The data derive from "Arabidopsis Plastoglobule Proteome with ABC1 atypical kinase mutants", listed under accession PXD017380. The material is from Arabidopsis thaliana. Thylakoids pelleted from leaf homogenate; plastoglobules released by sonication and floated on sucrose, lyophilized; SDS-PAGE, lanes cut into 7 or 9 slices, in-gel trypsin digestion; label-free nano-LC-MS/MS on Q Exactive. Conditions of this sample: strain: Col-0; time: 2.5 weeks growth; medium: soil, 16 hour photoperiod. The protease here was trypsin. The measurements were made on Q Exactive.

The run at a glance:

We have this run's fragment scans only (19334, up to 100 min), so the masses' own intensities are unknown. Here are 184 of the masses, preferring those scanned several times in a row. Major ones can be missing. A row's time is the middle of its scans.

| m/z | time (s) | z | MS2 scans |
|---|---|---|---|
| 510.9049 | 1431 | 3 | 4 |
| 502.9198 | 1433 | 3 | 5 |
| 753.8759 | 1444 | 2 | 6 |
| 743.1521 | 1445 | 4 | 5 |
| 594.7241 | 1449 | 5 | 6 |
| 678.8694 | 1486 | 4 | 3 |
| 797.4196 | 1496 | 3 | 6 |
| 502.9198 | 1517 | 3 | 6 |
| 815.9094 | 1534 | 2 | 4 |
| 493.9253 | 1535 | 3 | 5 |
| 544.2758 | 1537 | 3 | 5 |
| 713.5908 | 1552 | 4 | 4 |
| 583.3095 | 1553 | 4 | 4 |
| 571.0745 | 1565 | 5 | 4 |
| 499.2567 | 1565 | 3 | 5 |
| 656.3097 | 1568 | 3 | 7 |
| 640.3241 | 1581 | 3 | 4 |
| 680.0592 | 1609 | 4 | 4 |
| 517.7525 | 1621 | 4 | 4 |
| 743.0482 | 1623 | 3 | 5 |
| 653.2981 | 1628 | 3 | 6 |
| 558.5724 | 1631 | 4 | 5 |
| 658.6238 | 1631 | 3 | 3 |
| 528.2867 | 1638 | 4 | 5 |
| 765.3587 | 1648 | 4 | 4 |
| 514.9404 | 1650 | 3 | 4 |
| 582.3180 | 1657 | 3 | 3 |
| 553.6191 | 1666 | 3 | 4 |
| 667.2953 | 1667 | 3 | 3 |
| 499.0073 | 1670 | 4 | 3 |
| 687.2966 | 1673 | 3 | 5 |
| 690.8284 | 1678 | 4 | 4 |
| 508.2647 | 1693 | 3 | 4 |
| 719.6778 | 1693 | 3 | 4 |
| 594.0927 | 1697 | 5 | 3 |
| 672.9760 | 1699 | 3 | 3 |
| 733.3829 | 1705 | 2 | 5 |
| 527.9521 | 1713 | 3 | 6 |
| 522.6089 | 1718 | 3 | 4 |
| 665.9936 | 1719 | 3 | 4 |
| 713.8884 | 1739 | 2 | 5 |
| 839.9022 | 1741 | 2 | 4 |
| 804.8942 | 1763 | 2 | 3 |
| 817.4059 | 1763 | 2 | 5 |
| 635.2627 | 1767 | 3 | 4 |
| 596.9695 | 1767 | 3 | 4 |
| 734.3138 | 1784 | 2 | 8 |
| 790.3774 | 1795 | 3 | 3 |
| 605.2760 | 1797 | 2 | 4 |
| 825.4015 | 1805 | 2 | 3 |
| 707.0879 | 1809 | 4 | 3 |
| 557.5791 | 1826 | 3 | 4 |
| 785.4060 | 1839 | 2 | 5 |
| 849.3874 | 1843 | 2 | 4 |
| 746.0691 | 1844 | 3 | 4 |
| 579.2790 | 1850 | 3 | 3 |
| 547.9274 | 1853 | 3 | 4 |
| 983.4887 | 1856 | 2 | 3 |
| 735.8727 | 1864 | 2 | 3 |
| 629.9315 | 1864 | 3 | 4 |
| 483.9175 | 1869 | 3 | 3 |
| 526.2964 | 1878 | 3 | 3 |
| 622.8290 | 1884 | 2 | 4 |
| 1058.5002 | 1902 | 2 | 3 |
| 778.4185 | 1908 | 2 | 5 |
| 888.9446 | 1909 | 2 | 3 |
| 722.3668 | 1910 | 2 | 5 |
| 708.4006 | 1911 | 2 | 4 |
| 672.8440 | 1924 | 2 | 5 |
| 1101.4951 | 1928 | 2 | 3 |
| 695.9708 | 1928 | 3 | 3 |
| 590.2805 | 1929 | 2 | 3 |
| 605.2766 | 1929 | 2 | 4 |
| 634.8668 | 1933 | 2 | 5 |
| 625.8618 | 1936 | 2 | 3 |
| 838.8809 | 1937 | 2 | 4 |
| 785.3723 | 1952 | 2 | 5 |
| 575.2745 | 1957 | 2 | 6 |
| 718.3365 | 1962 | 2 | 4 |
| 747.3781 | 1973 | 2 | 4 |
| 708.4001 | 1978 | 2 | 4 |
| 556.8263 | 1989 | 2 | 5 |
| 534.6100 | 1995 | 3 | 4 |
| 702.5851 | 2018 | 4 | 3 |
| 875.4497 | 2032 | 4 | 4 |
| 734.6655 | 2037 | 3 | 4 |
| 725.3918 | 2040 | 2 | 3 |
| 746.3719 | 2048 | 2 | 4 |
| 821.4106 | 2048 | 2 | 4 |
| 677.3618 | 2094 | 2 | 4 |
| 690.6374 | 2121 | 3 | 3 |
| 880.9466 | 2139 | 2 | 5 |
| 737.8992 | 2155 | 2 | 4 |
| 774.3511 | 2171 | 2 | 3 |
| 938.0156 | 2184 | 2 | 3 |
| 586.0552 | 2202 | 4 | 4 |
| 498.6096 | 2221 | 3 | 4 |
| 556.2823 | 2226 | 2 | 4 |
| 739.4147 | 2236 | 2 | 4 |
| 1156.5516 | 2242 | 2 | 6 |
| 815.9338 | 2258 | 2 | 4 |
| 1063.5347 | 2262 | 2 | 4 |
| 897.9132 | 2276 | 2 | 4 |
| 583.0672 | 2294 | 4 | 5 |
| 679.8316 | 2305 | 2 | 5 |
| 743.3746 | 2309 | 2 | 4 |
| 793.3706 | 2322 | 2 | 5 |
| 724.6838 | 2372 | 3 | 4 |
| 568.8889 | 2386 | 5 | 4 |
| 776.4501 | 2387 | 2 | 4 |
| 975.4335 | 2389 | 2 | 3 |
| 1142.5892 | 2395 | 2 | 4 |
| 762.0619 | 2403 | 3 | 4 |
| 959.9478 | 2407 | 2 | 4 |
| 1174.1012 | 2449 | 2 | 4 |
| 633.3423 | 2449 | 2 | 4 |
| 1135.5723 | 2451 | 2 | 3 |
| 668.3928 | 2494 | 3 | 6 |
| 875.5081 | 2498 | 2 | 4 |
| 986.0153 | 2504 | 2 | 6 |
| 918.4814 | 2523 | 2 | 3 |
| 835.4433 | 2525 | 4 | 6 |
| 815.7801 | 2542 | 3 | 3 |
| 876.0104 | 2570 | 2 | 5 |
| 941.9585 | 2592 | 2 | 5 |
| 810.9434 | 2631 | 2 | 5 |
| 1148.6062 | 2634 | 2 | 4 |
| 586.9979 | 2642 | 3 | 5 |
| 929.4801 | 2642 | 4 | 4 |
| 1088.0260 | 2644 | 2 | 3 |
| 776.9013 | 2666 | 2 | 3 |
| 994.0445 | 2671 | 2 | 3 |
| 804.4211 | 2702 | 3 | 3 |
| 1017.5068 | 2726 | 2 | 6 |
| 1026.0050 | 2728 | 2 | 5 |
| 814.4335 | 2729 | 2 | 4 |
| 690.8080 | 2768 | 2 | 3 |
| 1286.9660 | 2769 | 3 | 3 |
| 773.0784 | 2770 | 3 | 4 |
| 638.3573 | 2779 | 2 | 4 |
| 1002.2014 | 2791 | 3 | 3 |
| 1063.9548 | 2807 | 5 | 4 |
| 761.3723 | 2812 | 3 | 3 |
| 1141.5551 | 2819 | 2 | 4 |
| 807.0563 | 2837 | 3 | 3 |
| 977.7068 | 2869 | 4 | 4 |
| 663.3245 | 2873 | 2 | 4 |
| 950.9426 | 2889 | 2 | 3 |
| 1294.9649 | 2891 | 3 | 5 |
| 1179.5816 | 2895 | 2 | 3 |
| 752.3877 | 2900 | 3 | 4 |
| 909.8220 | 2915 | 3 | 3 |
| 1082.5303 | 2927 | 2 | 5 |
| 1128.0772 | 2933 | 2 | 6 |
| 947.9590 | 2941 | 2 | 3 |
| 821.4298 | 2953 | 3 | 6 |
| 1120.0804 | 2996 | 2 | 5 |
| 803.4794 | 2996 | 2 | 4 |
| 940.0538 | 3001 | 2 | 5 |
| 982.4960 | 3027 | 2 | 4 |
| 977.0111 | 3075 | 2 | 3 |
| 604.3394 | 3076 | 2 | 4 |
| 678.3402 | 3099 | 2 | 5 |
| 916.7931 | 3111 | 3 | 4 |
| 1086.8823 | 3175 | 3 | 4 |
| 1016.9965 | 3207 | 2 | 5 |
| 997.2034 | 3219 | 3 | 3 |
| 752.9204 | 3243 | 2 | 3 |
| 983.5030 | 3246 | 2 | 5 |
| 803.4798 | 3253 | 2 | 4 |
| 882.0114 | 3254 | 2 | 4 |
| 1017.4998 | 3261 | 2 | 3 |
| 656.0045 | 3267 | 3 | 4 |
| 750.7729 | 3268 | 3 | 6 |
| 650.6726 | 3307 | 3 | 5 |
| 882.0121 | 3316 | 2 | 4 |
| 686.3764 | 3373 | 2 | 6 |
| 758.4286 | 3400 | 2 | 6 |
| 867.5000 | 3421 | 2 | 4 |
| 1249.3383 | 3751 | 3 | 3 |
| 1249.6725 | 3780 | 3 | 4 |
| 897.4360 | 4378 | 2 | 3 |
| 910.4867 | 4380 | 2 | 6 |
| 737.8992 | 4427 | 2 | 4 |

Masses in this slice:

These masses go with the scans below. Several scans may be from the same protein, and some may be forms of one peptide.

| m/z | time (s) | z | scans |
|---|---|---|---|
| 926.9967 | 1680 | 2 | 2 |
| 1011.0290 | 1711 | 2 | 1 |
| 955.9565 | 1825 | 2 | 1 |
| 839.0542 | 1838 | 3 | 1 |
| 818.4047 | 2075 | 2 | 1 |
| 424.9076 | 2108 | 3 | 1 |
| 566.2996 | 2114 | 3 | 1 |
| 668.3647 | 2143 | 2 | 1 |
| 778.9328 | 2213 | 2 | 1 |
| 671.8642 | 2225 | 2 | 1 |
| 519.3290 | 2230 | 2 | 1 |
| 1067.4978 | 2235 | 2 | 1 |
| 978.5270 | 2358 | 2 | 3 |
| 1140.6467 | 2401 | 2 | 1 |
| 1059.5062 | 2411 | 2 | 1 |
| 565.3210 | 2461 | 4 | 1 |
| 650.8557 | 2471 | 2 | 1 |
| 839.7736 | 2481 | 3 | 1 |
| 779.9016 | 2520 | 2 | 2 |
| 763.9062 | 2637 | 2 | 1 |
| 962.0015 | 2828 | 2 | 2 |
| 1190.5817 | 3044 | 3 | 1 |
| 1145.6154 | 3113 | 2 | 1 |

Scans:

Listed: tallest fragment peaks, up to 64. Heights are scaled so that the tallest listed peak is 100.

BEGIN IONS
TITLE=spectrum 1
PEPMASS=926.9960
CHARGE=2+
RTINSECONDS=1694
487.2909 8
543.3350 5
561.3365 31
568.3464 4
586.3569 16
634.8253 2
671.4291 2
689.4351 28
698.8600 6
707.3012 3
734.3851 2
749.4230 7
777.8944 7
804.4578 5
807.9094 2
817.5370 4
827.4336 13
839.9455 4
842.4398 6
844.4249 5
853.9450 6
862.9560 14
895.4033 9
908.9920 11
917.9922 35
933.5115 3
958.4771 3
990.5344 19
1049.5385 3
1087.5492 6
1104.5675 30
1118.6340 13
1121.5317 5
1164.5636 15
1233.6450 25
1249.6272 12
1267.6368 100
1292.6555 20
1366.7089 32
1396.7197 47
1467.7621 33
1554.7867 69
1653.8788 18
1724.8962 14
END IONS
Top candidate: KAVSTVYNGEDKPGFLK [0.99]
Assigned peaks: b5 (487.2909); y5 (561.3365); b6-18 (568.3464); b6 (586.3569); y6 (689.4351); y13^2+ (734.3851); b7 (749.4230); y14^2+ (777.8944); y7 (804.4578); y15^2+ (827.4336); b16^2+ (853.9450); y16^2+ (862.9560); p-18^2+ (917.9922); y8 (933.5115); y9 (990.5344); b10 (1049.5385); y10-17 (1087.5492); y10 (1104.5675); b11 (1164.5636); y11-18 (1249.6272); y11 (1267.6368); b12 (1292.6555); y12 (1366.7089); y13 (1467.7621); y14 (1554.7867); y15 (1653.8788); y16 (1724.8962)

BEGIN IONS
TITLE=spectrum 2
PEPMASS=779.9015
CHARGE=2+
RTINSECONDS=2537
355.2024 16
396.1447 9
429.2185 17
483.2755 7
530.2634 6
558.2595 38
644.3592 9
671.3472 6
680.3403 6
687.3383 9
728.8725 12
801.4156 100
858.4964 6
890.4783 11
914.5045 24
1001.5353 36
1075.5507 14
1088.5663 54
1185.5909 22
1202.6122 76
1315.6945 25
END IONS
Top candidate: GWLNSSLPW[Dioxidation]IEPK [0.85]
Assigned peaks: y3-18 (355.2024); internal-LPW[Dioxidation] (429.2185); internal-PW[Dioxidation]IE (558.2595); y5-17 (687.3383); y6 (801.4156); y7 (914.5045); y8 (1001.5353); y9 (1088.5663); y10-17 (1185.5909); y10 (1202.6122); y11 (1315.6945)

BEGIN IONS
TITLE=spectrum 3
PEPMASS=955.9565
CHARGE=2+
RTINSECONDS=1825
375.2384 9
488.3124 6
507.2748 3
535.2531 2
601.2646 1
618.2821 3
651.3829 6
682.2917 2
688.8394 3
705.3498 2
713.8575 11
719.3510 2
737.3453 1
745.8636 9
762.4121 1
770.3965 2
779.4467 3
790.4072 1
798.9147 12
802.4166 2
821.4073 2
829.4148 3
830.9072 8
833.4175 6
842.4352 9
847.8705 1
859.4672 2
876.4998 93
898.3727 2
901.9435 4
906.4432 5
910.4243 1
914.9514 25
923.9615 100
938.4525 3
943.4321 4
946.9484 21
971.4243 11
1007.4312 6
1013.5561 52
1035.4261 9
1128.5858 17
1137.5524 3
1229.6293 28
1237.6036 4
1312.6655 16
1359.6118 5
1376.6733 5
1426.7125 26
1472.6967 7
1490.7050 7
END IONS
Top candidate: YSGLNM[Oxidation]TDHPQYITVR [0.99]
Assigned peaks: y3 (375.2384); y4 (488.3124); y8^2+ (507.2748); b5 (535.2531); y5 (651.3829); b6 (682.2917); y11^2+ (688.8394); y12-64^2+ (713.8575); y12-17^2+ (737.3453); y12^2+ (745.8636); y6-17 (762.4121); y6 (779.4467); y14-64^2+ (798.9147); y13^2+ (802.4166); y14^2+ (830.9072); y7-17 (859.4672); y7 (876.4998); b8 (898.3727); p-64^2+ (923.9615); p-18^2+ (946.9484); b9-64 (971.4243); a9 (1007.4312); y8 (1013.5561); b9 (1035.4261); y9 (1128.5858); y10 (1229.6293); y11-64 (1312.6655); b12-64 (1359.6118); y11 (1376.6733); y12-64 (1426.7125); y12-18 (1472.6967); y12 (1490.7050)

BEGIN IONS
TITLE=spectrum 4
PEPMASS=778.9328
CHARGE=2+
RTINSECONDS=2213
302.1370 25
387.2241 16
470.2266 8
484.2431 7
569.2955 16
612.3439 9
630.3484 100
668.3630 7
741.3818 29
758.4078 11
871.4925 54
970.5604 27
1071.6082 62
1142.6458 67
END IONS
Top candidate: VSDIATVLQPGDTLK [0.99]
Assigned peaks: b3 (302.1370); internal-PGDTL (484.2431); b6-18 (569.2955); y6-18 (612.3439); y6 (630.3484); b7-18 (668.3630); y7-17 (741.3818); y7 (758.4078); y8 (871.4925); y9 (970.5604); y10 (1071.6082); y11 (1142.6458)

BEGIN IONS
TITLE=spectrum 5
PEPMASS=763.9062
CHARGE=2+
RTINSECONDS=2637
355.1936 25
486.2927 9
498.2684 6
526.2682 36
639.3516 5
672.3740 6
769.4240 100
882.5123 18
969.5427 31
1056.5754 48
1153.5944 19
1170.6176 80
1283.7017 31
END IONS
Compared with scan 2, the neutral mass is about 31.99 Da lighter. Shifted by that mass: that scan's y6 to 769.4240, y7 to 882.5123, y8 to 969.5427, y9 to 1056.5754, y10 to 1170.6176.
Top candidate: GWLNSSLPWIEPK [0.99]
Assigned peaks: y4 (486.2927); internal-PWIE (526.2682); y5 (672.3740); y6 (769.4240); y7 (882.5123); y8 (969.5427); y9 (1056.5754); y10-17 (1153.5944); y10 (1170.6176); y11 (1283.7017)

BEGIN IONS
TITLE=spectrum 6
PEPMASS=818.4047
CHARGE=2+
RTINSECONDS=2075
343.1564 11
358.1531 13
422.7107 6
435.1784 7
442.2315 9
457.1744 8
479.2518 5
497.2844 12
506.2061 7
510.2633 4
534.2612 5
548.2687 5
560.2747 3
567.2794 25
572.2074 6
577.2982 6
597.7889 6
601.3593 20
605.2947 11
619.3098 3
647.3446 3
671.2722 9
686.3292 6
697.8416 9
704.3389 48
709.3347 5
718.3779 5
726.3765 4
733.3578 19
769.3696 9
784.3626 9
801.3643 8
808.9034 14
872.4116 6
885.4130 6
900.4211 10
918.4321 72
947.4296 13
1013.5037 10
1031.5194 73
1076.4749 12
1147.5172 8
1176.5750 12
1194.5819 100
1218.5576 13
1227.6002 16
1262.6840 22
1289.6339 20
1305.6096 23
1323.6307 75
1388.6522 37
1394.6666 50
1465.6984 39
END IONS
Top candidate: VAAAEYIVDHGFDTK [0.99]
Assigned peaks: b5 (442.2315); y4 (510.2633); y5 (567.2794); a6 (577.2982); y10^2+ (597.7889); b6 (605.2947); y6-18 (686.3292); y12^2+ (697.8416); y6 (704.3389); b7 (718.3779); y13^2+ (733.3578); y7-18 (801.3643); y8-18 (900.4211); y8 (918.4321); y9-18 (1013.5037); y9 (1031.5194); y10-18 (1176.5750); y10 (1194.5819); y11-18 (1305.6096); y11 (1323.6307); b13 (1388.6522); y12 (1394.6666); y13 (1465.6984)

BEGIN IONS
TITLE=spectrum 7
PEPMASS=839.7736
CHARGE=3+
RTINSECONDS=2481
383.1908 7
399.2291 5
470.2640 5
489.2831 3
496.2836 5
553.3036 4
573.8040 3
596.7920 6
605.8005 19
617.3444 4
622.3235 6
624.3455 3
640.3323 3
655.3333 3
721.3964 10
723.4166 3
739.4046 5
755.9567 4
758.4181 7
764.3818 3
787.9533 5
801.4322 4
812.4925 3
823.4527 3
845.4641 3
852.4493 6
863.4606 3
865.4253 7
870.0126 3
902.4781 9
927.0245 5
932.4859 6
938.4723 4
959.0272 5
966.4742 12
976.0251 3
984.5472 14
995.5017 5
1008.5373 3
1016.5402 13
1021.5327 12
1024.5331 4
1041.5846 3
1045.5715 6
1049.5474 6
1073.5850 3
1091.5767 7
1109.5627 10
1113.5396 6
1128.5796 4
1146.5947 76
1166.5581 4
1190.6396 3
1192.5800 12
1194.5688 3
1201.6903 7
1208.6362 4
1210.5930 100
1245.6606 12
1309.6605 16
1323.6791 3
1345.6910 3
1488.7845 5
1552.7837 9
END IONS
Top candidate: EVVAAPGVELGSVVPFTTM[Oxidation]QGAVSR [0.99]
Assigned peaks: b4 (399.2291); b5 (470.2640); y5 (489.2831); internal-PGVELG (553.3036); y11-64^2+ (573.8040); y11-18^2+ (596.7920); y11^2+ (605.8005); y6 (617.3444); b7 (624.3455); y12^2+ (655.3333); b8 (723.4166); y7 (764.3818); b9 (852.4493); y8 (865.4253); y9-64 (902.4781); y9 (966.4742); y20^2+ (1024.5331); y10-64 (1049.5474); b12-18 (1091.5767); y10 (1113.5396); y11-64 (1146.5947); b13-18 (1190.6396); y11-18 (1192.5800); y11 (1210.5930); y12-64 (1245.6606); y12 (1309.6605); y15-64 (1488.7845); y15 (1552.7837)

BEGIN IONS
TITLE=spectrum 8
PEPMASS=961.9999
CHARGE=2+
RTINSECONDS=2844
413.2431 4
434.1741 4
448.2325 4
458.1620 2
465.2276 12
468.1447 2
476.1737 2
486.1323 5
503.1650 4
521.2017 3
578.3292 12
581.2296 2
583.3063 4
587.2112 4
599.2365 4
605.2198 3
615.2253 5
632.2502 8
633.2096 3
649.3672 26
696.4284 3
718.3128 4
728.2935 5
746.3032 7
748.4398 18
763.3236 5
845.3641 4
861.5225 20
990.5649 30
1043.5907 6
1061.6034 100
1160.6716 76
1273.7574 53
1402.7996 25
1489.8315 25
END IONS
Top candidate: FDGNSELVAELVALNGFK [0.99]
Assigned peaks: internal-ELVA (413.2431); b5 (521.2017); y5 (578.3292); y6 (649.3672); b7-17 (746.3032); y7 (748.4398); b7 (763.3236); b8-17 (845.3641); y8 (861.5225); y9 (990.5649); y10-18 (1043.5907); y10 (1061.6034); y11 (1160.6716); y12 (1273.7574); y13 (1402.7996); y14 (1489.8315)

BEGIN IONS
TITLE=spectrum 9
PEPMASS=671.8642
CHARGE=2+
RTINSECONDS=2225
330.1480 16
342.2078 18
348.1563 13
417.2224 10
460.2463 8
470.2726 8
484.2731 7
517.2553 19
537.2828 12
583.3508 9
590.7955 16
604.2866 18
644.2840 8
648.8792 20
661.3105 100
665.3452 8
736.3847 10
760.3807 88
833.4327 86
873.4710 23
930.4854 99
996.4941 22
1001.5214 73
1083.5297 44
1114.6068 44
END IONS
Top candidate: VELAGLVGSGPMGR [0.99]
Assigned peaks: b3 (342.2078); y5 (517.2553); b6 (583.3508); y6 (604.2866); y7-17 (644.2840); y7 (661.3105); y8 (760.3807); y9 (873.4710); y10 (930.4854); y11 (1001.5214); y12 (1114.6068)

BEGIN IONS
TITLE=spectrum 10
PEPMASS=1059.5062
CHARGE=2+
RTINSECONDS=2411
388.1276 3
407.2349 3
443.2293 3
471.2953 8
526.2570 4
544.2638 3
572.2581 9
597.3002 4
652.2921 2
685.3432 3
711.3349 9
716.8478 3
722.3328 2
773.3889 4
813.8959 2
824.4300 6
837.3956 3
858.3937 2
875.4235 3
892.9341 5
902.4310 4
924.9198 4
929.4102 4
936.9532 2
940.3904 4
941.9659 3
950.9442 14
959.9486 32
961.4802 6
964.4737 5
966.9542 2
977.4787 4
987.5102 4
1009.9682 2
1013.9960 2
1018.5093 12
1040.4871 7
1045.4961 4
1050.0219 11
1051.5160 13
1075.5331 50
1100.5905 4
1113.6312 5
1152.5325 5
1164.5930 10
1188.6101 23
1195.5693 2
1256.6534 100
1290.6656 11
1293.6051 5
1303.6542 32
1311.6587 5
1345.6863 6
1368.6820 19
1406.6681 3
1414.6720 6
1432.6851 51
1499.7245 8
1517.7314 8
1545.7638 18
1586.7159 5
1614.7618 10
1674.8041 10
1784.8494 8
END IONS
Top candidate: VFEQDMGFLSSQNEVLM[Oxidation]K [0.90]
Assigned peaks: y3 (407.2349); y9^2+ (526.2570); y8 (964.4737); y9-64 (987.5102); y17^2+ (1009.9682); y9 (1051.5160); y10-64 (1100.5905); y10 (1164.5930); y11 (1311.6587); y12 (1368.6820); y13 (1499.7245); y14 (1614.7618)
Probably mixed in: ALEEEIEDIGGHLNAYTSR/2 at m/z 1059.01, with b5 (572.2581); y5 (597.3002); b6 (685.3432); y7 (824.4300); b8 (929.4102); y8 (961.4802); y9 (1018.5093); y10 (1075.5331); y11 (1188.6101); y13 (1432.6851); y14 (1545.7638); y15 (1674.8041)

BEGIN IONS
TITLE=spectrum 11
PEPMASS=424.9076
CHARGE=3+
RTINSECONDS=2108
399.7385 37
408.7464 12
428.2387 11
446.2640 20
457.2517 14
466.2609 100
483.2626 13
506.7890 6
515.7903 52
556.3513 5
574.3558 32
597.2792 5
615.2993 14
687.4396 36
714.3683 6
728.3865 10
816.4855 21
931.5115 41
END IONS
Top candidate: ELVDELKEIGK [0.99]
Assigned peaks: y7-18^2+ (399.7385); y7^2+ (408.7464); y4 (446.2640); y8-18^2+ (457.2517); y8^2+ (466.2609); y9-18^2+ (506.7890); y9^2+ (515.7903); y5-18 (556.3513); y5 (574.3558); y6 (687.4396); y7 (816.4855); y8 (931.5115)

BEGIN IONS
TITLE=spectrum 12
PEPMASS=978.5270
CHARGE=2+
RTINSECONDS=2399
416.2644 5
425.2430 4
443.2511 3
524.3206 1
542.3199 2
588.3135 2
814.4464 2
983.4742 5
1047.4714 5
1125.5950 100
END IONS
Top candidate: none found

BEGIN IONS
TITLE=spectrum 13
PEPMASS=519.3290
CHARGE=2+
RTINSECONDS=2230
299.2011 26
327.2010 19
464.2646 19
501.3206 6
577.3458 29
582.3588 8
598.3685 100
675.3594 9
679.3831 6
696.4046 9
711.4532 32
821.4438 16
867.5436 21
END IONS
Top candidate: GLGVIPGIVGR [0.90]
Assigned peaks: b4 (327.2010); y5 (501.3206); y6 (598.3685); y7 (711.4532); y9 (867.5436)

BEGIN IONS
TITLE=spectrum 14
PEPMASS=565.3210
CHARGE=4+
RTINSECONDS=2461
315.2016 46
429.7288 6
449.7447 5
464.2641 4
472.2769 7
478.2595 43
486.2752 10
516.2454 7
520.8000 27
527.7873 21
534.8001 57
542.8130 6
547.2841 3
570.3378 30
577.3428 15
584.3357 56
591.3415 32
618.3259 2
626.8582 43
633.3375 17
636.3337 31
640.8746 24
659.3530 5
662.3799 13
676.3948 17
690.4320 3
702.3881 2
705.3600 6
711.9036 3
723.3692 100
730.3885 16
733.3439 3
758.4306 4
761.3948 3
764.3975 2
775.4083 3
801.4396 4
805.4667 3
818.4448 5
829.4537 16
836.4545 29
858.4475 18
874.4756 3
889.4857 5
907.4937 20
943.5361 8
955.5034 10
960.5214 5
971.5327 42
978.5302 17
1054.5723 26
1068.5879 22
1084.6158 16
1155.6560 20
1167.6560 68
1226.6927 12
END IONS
Top candidate: VPPVVEHAPAGLIAALSASYPAK [0.99]
Assigned peaks: y3 (315.2016); y4 (478.2595); b11^2+ (527.7873); y5-18 (547.2841); b12^2+ (584.3357); y6-18 (618.3259); internal-PVVEHA (633.3375); y6 (636.3337); b13^2+ (640.8746); internal-PPVVEH (659.3530); b14^2+ (676.3948); y7-18 (705.3600); b15^2+ (711.9036); y7 (723.3692); b7 (758.4306); y8-18 (818.4448); b8 (829.4537); y8 (836.4545); y9-18 (889.4857); y9 (907.4937); y10-18 (960.5214); y10 (978.5302); b11 (1054.5723); b12 (1167.6560)

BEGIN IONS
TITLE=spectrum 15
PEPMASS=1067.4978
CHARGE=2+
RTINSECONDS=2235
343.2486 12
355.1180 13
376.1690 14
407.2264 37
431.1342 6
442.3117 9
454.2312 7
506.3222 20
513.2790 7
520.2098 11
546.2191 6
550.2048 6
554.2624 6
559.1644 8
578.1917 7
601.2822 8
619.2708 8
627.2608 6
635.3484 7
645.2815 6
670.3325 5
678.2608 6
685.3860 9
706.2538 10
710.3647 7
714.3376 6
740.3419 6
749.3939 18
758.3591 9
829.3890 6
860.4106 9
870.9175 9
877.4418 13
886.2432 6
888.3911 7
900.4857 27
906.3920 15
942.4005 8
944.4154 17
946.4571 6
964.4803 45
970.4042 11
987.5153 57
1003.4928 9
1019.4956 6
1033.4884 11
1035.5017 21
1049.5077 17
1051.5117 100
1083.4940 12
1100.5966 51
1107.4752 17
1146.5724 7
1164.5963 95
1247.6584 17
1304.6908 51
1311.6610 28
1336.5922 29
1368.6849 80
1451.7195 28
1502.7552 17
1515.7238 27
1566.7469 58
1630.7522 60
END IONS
Relative to scan 10, the neutral mass is about 15.98 Da heavier. Recurring here: that scan's y3, y8, y9, y10, y11 and y12. Moved by the same mass: that scan's y13 to 1515.7238, y14 to 1630.7522.
Top candidate: VFEQDM[Oxidation]GFLSSQNEVLM[Oxidation]K [0.99]
Assigned peaks: y3 (407.2264); b5 (619.2708); y5 (635.3484); y6-64 (685.3860); y6 (749.3939); y13^2+ (758.3591); y7-17 (860.4106); y15-18^2+ (870.9175); y7 (877.4418); y8-64 (900.4857); a8 (942.4005); y16^2+ (944.4154); y8-18 (946.4571); y8 (964.4803); b8 (970.4042); y9-64 (987.5153); y9-18 (1033.4884); p-64^2+ (1035.5017); y9 (1051.5117); b9 (1083.4940); y10-64 (1100.5966); y10-18 (1146.5724); y10 (1164.5963); y11-64 (1247.6584); y12-64 (1304.6908); y11 (1311.6610); y12 (1368.6849); y13-64 (1451.7195); y13 (1515.7238); y14-64 (1566.7469); y14 (1630.7522)
Probably mixed in: FNDEFM[Oxidation]TQYDNNFGYSK/2 at m/z 1068.44, with y4 (454.2312); y7 (829.3890); y9 (1107.4752); y11 (1336.5922)

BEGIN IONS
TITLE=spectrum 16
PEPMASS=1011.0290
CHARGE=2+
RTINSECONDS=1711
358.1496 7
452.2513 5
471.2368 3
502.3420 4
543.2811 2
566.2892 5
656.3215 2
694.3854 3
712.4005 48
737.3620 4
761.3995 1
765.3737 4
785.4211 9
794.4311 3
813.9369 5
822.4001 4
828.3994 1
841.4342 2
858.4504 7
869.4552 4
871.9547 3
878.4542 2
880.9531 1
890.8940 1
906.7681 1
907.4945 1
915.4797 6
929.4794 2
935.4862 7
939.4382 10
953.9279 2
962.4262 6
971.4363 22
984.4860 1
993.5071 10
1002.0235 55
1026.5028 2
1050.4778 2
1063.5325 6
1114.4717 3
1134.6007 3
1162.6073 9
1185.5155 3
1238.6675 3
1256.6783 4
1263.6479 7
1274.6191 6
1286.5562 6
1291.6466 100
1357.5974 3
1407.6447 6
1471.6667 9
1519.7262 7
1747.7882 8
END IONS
Top candidate: no reliable match

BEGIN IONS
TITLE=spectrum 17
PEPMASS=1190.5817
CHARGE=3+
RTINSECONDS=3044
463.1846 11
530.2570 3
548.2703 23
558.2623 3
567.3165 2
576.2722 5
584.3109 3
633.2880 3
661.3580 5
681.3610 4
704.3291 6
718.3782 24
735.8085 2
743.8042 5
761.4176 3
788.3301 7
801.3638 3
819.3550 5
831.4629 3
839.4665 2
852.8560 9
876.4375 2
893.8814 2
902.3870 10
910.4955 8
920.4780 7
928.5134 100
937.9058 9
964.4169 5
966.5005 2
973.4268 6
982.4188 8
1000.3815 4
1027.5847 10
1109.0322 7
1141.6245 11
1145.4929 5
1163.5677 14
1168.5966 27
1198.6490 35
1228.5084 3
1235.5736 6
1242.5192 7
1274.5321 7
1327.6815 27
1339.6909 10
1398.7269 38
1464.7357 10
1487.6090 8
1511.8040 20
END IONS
Top candidate: DTVM[Oxidation]LGADYYETEAEVAALLAEGNVPIGIGENTK [0.99]
Assigned peaks: b4 (463.1846); y5-18 (530.2570); y5 (548.2703); b5-18 (558.2623); internal-PIGIGE (567.3165); b5 (576.2722); b6 (633.2880); y6 (661.3580); b7 (704.3291); y7 (718.3782); b8 (819.3550); y8 (831.4629); y17-18^2+ (839.4665); y9-18 (910.4955); y9 (928.5134); b9-18 (964.4169); b9 (982.4188); y10 (1027.5847); y11 (1141.6245); b10 (1145.4929); y12 (1198.6490); b11 (1274.5321); y13 (1327.6815); y14 (1398.7269); y15 (1511.8040)

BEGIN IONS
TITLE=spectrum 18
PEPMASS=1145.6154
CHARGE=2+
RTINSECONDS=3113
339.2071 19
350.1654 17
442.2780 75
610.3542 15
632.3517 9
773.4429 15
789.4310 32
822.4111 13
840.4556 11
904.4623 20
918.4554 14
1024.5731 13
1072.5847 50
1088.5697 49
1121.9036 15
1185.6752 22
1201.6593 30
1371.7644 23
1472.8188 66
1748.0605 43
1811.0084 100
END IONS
Top candidate: no reliable match
Part of the spectrum fits: SVYEPLQTGLIAIDSM[Oxidation]IPIGR/2 at m/z 1145.12, with y4 (442.2780); y7 (789.4310); b8 (918.4554); b10 (1088.5697); y11 (1201.6593); y13 (1371.7644); y14 (1472.8188); y17 (1811.0084)

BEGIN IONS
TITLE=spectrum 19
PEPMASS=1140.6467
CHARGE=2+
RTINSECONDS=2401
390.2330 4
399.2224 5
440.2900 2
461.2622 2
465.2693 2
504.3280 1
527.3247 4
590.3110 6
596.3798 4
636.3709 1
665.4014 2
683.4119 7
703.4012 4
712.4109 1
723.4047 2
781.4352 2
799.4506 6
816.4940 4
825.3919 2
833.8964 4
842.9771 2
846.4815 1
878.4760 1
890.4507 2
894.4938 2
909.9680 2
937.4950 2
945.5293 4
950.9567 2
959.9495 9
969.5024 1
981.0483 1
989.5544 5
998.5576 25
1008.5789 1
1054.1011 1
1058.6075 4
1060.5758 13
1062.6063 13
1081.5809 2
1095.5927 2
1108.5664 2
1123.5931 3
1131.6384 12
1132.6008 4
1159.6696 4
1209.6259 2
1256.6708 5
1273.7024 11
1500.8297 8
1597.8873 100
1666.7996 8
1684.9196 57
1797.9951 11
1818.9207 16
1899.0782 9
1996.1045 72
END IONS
Top candidate: GVKPTLSPNLNTLELIEASGVK [0.99]
Assigned peaks: y4 (390.2330); internal-PTLS (399.2224); internal-KPTL (440.2900); y6 (590.3110); b6 (596.3798); b7-18 (665.4014); b7 (683.4119); y7 (703.4012); y15^2+ (799.4506); y8 (816.4940); b9 (894.4938); y9 (945.5293); b19-17^2+ (981.0483); b19^2+ (989.5544); y19^2+ (998.5576); y20-17^2+ (1054.1011); y10 (1058.6075); y20^2+ (1062.6063); p-18^2+ (1131.6384); y11 (1159.6696); y12-17 (1256.6708); y12 (1273.7024); y14 (1500.8297); y15 (1597.8873); y16 (1684.9196); y17 (1797.9951); y18 (1899.0782); y19 (1996.1045)

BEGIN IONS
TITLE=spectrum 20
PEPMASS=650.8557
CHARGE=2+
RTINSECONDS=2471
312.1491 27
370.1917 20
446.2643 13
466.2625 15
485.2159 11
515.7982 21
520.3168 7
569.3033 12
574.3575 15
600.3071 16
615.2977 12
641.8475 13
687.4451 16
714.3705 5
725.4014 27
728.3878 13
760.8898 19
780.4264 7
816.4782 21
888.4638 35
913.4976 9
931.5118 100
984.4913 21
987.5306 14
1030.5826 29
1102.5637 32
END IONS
Compared with scan 11, this peptide measures about 28.00 Da heavier. The peaks in common include that scan's y4, y5, y6, y7, y8, y8^2+ and y9^2+.
Top candidate: [Formyl]-ELVDELKEIGK [0.85]
Assigned peaks: b3 (370.1917); y4 (446.2643); y8^2+ (466.2625); b4 (485.2159); y9^2+ (515.7982); y5 (574.3575); p-18^2+ (641.8475); y6 (687.4451); y7 (816.4782); y8-18 (913.4976); y8 (931.5118); b8 (984.4913); y9 (1030.5826)

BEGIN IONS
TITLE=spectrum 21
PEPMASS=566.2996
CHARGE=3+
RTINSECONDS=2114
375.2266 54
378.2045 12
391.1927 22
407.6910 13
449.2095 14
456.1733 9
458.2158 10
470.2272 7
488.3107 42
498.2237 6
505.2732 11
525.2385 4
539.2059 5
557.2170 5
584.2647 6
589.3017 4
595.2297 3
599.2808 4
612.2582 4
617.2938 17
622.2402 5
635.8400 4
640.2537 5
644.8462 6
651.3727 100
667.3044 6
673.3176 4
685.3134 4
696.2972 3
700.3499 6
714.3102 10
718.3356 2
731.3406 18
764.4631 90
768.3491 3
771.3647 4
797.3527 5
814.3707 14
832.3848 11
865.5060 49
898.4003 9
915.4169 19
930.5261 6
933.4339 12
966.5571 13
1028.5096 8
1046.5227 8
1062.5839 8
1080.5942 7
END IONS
Top candidate: FKDPENTTLYILDK [0.99]
Assigned peaks: y3 (375.2266); internal-TLY (378.2045); b3 (391.1927); b7-18^2+ (407.6910); internal-DPEN (456.1733); b8-18^2+ (458.2158); internal-KDPE (470.2272); y4 (488.3107); a5 (589.3017); b5-18 (599.2808); b5 (617.2938); y11-18^2+ (644.8462); y5 (651.3727); b6-17 (714.3102); b6 (731.3406); y6 (764.4631); b7-18 (814.3707); b7 (832.3848); y7 (865.5060); b8-18 (915.4169); b8 (933.4339); y8 (966.5571); b9-18 (1028.5096); b9 (1046.5227); y9-18 (1062.5839); y9 (1080.5942)

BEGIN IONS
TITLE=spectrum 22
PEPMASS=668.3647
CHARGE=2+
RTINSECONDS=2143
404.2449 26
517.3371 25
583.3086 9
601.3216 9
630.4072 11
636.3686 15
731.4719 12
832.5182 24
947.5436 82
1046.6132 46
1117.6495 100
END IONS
Top candidate: AM[Oxidation]AVDTTILGLSK [0.99]
Assigned peaks: y5 (517.3371); p-64^2+ (636.3686); y7 (731.4719); y8 (832.5182); y9 (947.5436); y10 (1046.6132); y11 (1117.6495)

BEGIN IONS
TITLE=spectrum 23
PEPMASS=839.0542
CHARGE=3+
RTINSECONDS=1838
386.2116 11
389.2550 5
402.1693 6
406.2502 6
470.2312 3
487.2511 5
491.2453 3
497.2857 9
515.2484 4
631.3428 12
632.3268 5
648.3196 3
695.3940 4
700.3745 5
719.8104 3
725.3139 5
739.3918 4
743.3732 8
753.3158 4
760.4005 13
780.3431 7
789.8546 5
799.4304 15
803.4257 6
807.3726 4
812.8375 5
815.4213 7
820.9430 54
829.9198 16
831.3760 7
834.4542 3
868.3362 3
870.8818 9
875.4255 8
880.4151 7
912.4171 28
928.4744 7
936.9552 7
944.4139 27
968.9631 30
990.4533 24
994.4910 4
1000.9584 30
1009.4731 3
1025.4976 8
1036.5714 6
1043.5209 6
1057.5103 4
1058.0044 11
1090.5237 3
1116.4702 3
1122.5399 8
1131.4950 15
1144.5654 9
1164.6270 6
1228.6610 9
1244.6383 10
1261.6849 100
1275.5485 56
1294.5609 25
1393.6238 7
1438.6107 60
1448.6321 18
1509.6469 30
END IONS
Top candidate: AGGSEILFVQM[Oxidation]QQNKDM[Oxidation]DEQSK [0.90]
Assigned peaks: b5 (402.1693); a6 (487.2511); y4 (491.2453); b6 (515.2484); y6 (753.3158); y13-17^2+ (812.8375); b15-18^2+ (815.4213); y7 (868.3362); y14^2+ (870.8818); y15-64^2+ (912.4171); y15^2+ (944.4139); y16-64^2+ (968.9631); y16^2+ (1000.9584); y17-64^2+ (1025.4976); y17^2+ (1057.5103)

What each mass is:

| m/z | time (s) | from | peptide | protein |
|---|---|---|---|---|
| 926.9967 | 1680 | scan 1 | KAVSTVYNGEDKPGFLK | STR4 |
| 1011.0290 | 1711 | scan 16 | unknown | - |
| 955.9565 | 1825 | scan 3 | YSGLNM[Oxidation]TDHPQYITVR | HCAR |
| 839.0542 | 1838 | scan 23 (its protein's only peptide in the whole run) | AGGSEILFVQM[Oxidation]QQNKDM[Oxidation]DEQSK | LUT2 (rests on one peptide) |
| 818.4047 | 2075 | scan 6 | VAAAEYIVDHGFDTK | RAF1.1 |
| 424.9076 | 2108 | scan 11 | ELVDELKEIGK | STR4 |
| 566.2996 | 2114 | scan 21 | FKDPENTTLYILDK | STR4 |
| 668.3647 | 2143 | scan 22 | AM[Oxidation]AVDTTILGLSK | ADG2 |
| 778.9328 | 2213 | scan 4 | VSDIATVLQPGDTLK | RPS1 |
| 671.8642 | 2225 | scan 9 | VELAGLVGSGPMGR | EMB3003 |
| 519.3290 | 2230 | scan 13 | GLGVIPGIVGR | HISN4 |
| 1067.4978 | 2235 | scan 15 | VFEQDM[Oxidation]GFLSSQNEVLM[Oxidation]K | TIC55 |
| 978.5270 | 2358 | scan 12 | unknown | - |
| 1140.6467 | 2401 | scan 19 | GVKPTLSPNLNTLELIEASGVK | HCAR |
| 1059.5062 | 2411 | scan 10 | VFEQDMGFLSSQNEVLM[Oxidation]K | TIC55 |
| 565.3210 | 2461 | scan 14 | VPPVVEHAPAGLIAALSASYPAK | TIC55 |
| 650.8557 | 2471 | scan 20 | [Formyl]-ELVDELKEIGK | STR4 |
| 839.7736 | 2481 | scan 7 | EVVAAPGVELGSVVPFTTM[Oxidation]QGAVSR | EMB3003 |
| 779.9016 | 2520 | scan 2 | GWLNSSLPW[Dioxidation]IEPK | STR4 |
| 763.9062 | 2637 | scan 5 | GWLNSSLPWIEPK | STR4 |
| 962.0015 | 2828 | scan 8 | FDGNSELVAELVALNGFK | STR4 |
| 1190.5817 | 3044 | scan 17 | DTVM[Oxidation]LGADYYETEAEVAALLAEGNVPIGIGENTK | ADG2 |
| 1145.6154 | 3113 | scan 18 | unknown | - |

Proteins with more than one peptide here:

- Scans 1, 2, 5, 8, 11, 20 and 21: 5 peptides of Rhodanese-like domain-containing protein 4, chloroplastic (STR4, Q9M158). These scans cover residues 173-189, 195-226, 240-252 and 342-352 of its 466 residues.
- Scans 3 and 19: 2 peptides of 7-hydroxymethyl chlorophyll a reductase, chloroplastic (HCAR, Q8GS60). These scans cover residues 181-202 and 322-337 of its 462 residues.
- Scans 7 and 9: 2 peptides of Dihydrolipoyllysine-residue acetyltransferase component 5 of pyruvate dehydrogenase complex, chloroplastic (EMB3003, Q9C8P0). These scans cover residues 198-211 and 234-258 of its 465 residues.
- Scans 10, 14 and 15: 2 peptides of Protein TIC 55, chloroplastic (TIC55, Q9SK50). These scans cover residues 359-376 and 423-445 of its 539 residues.
- Scans 17 and 22: 2 peptides of Glucose-1-phosphate adenylyltransferase large subunit 1, chloroplastic (ADG2, P55229). These scans cover residues 279-291 and 434-467 of its 522 residues.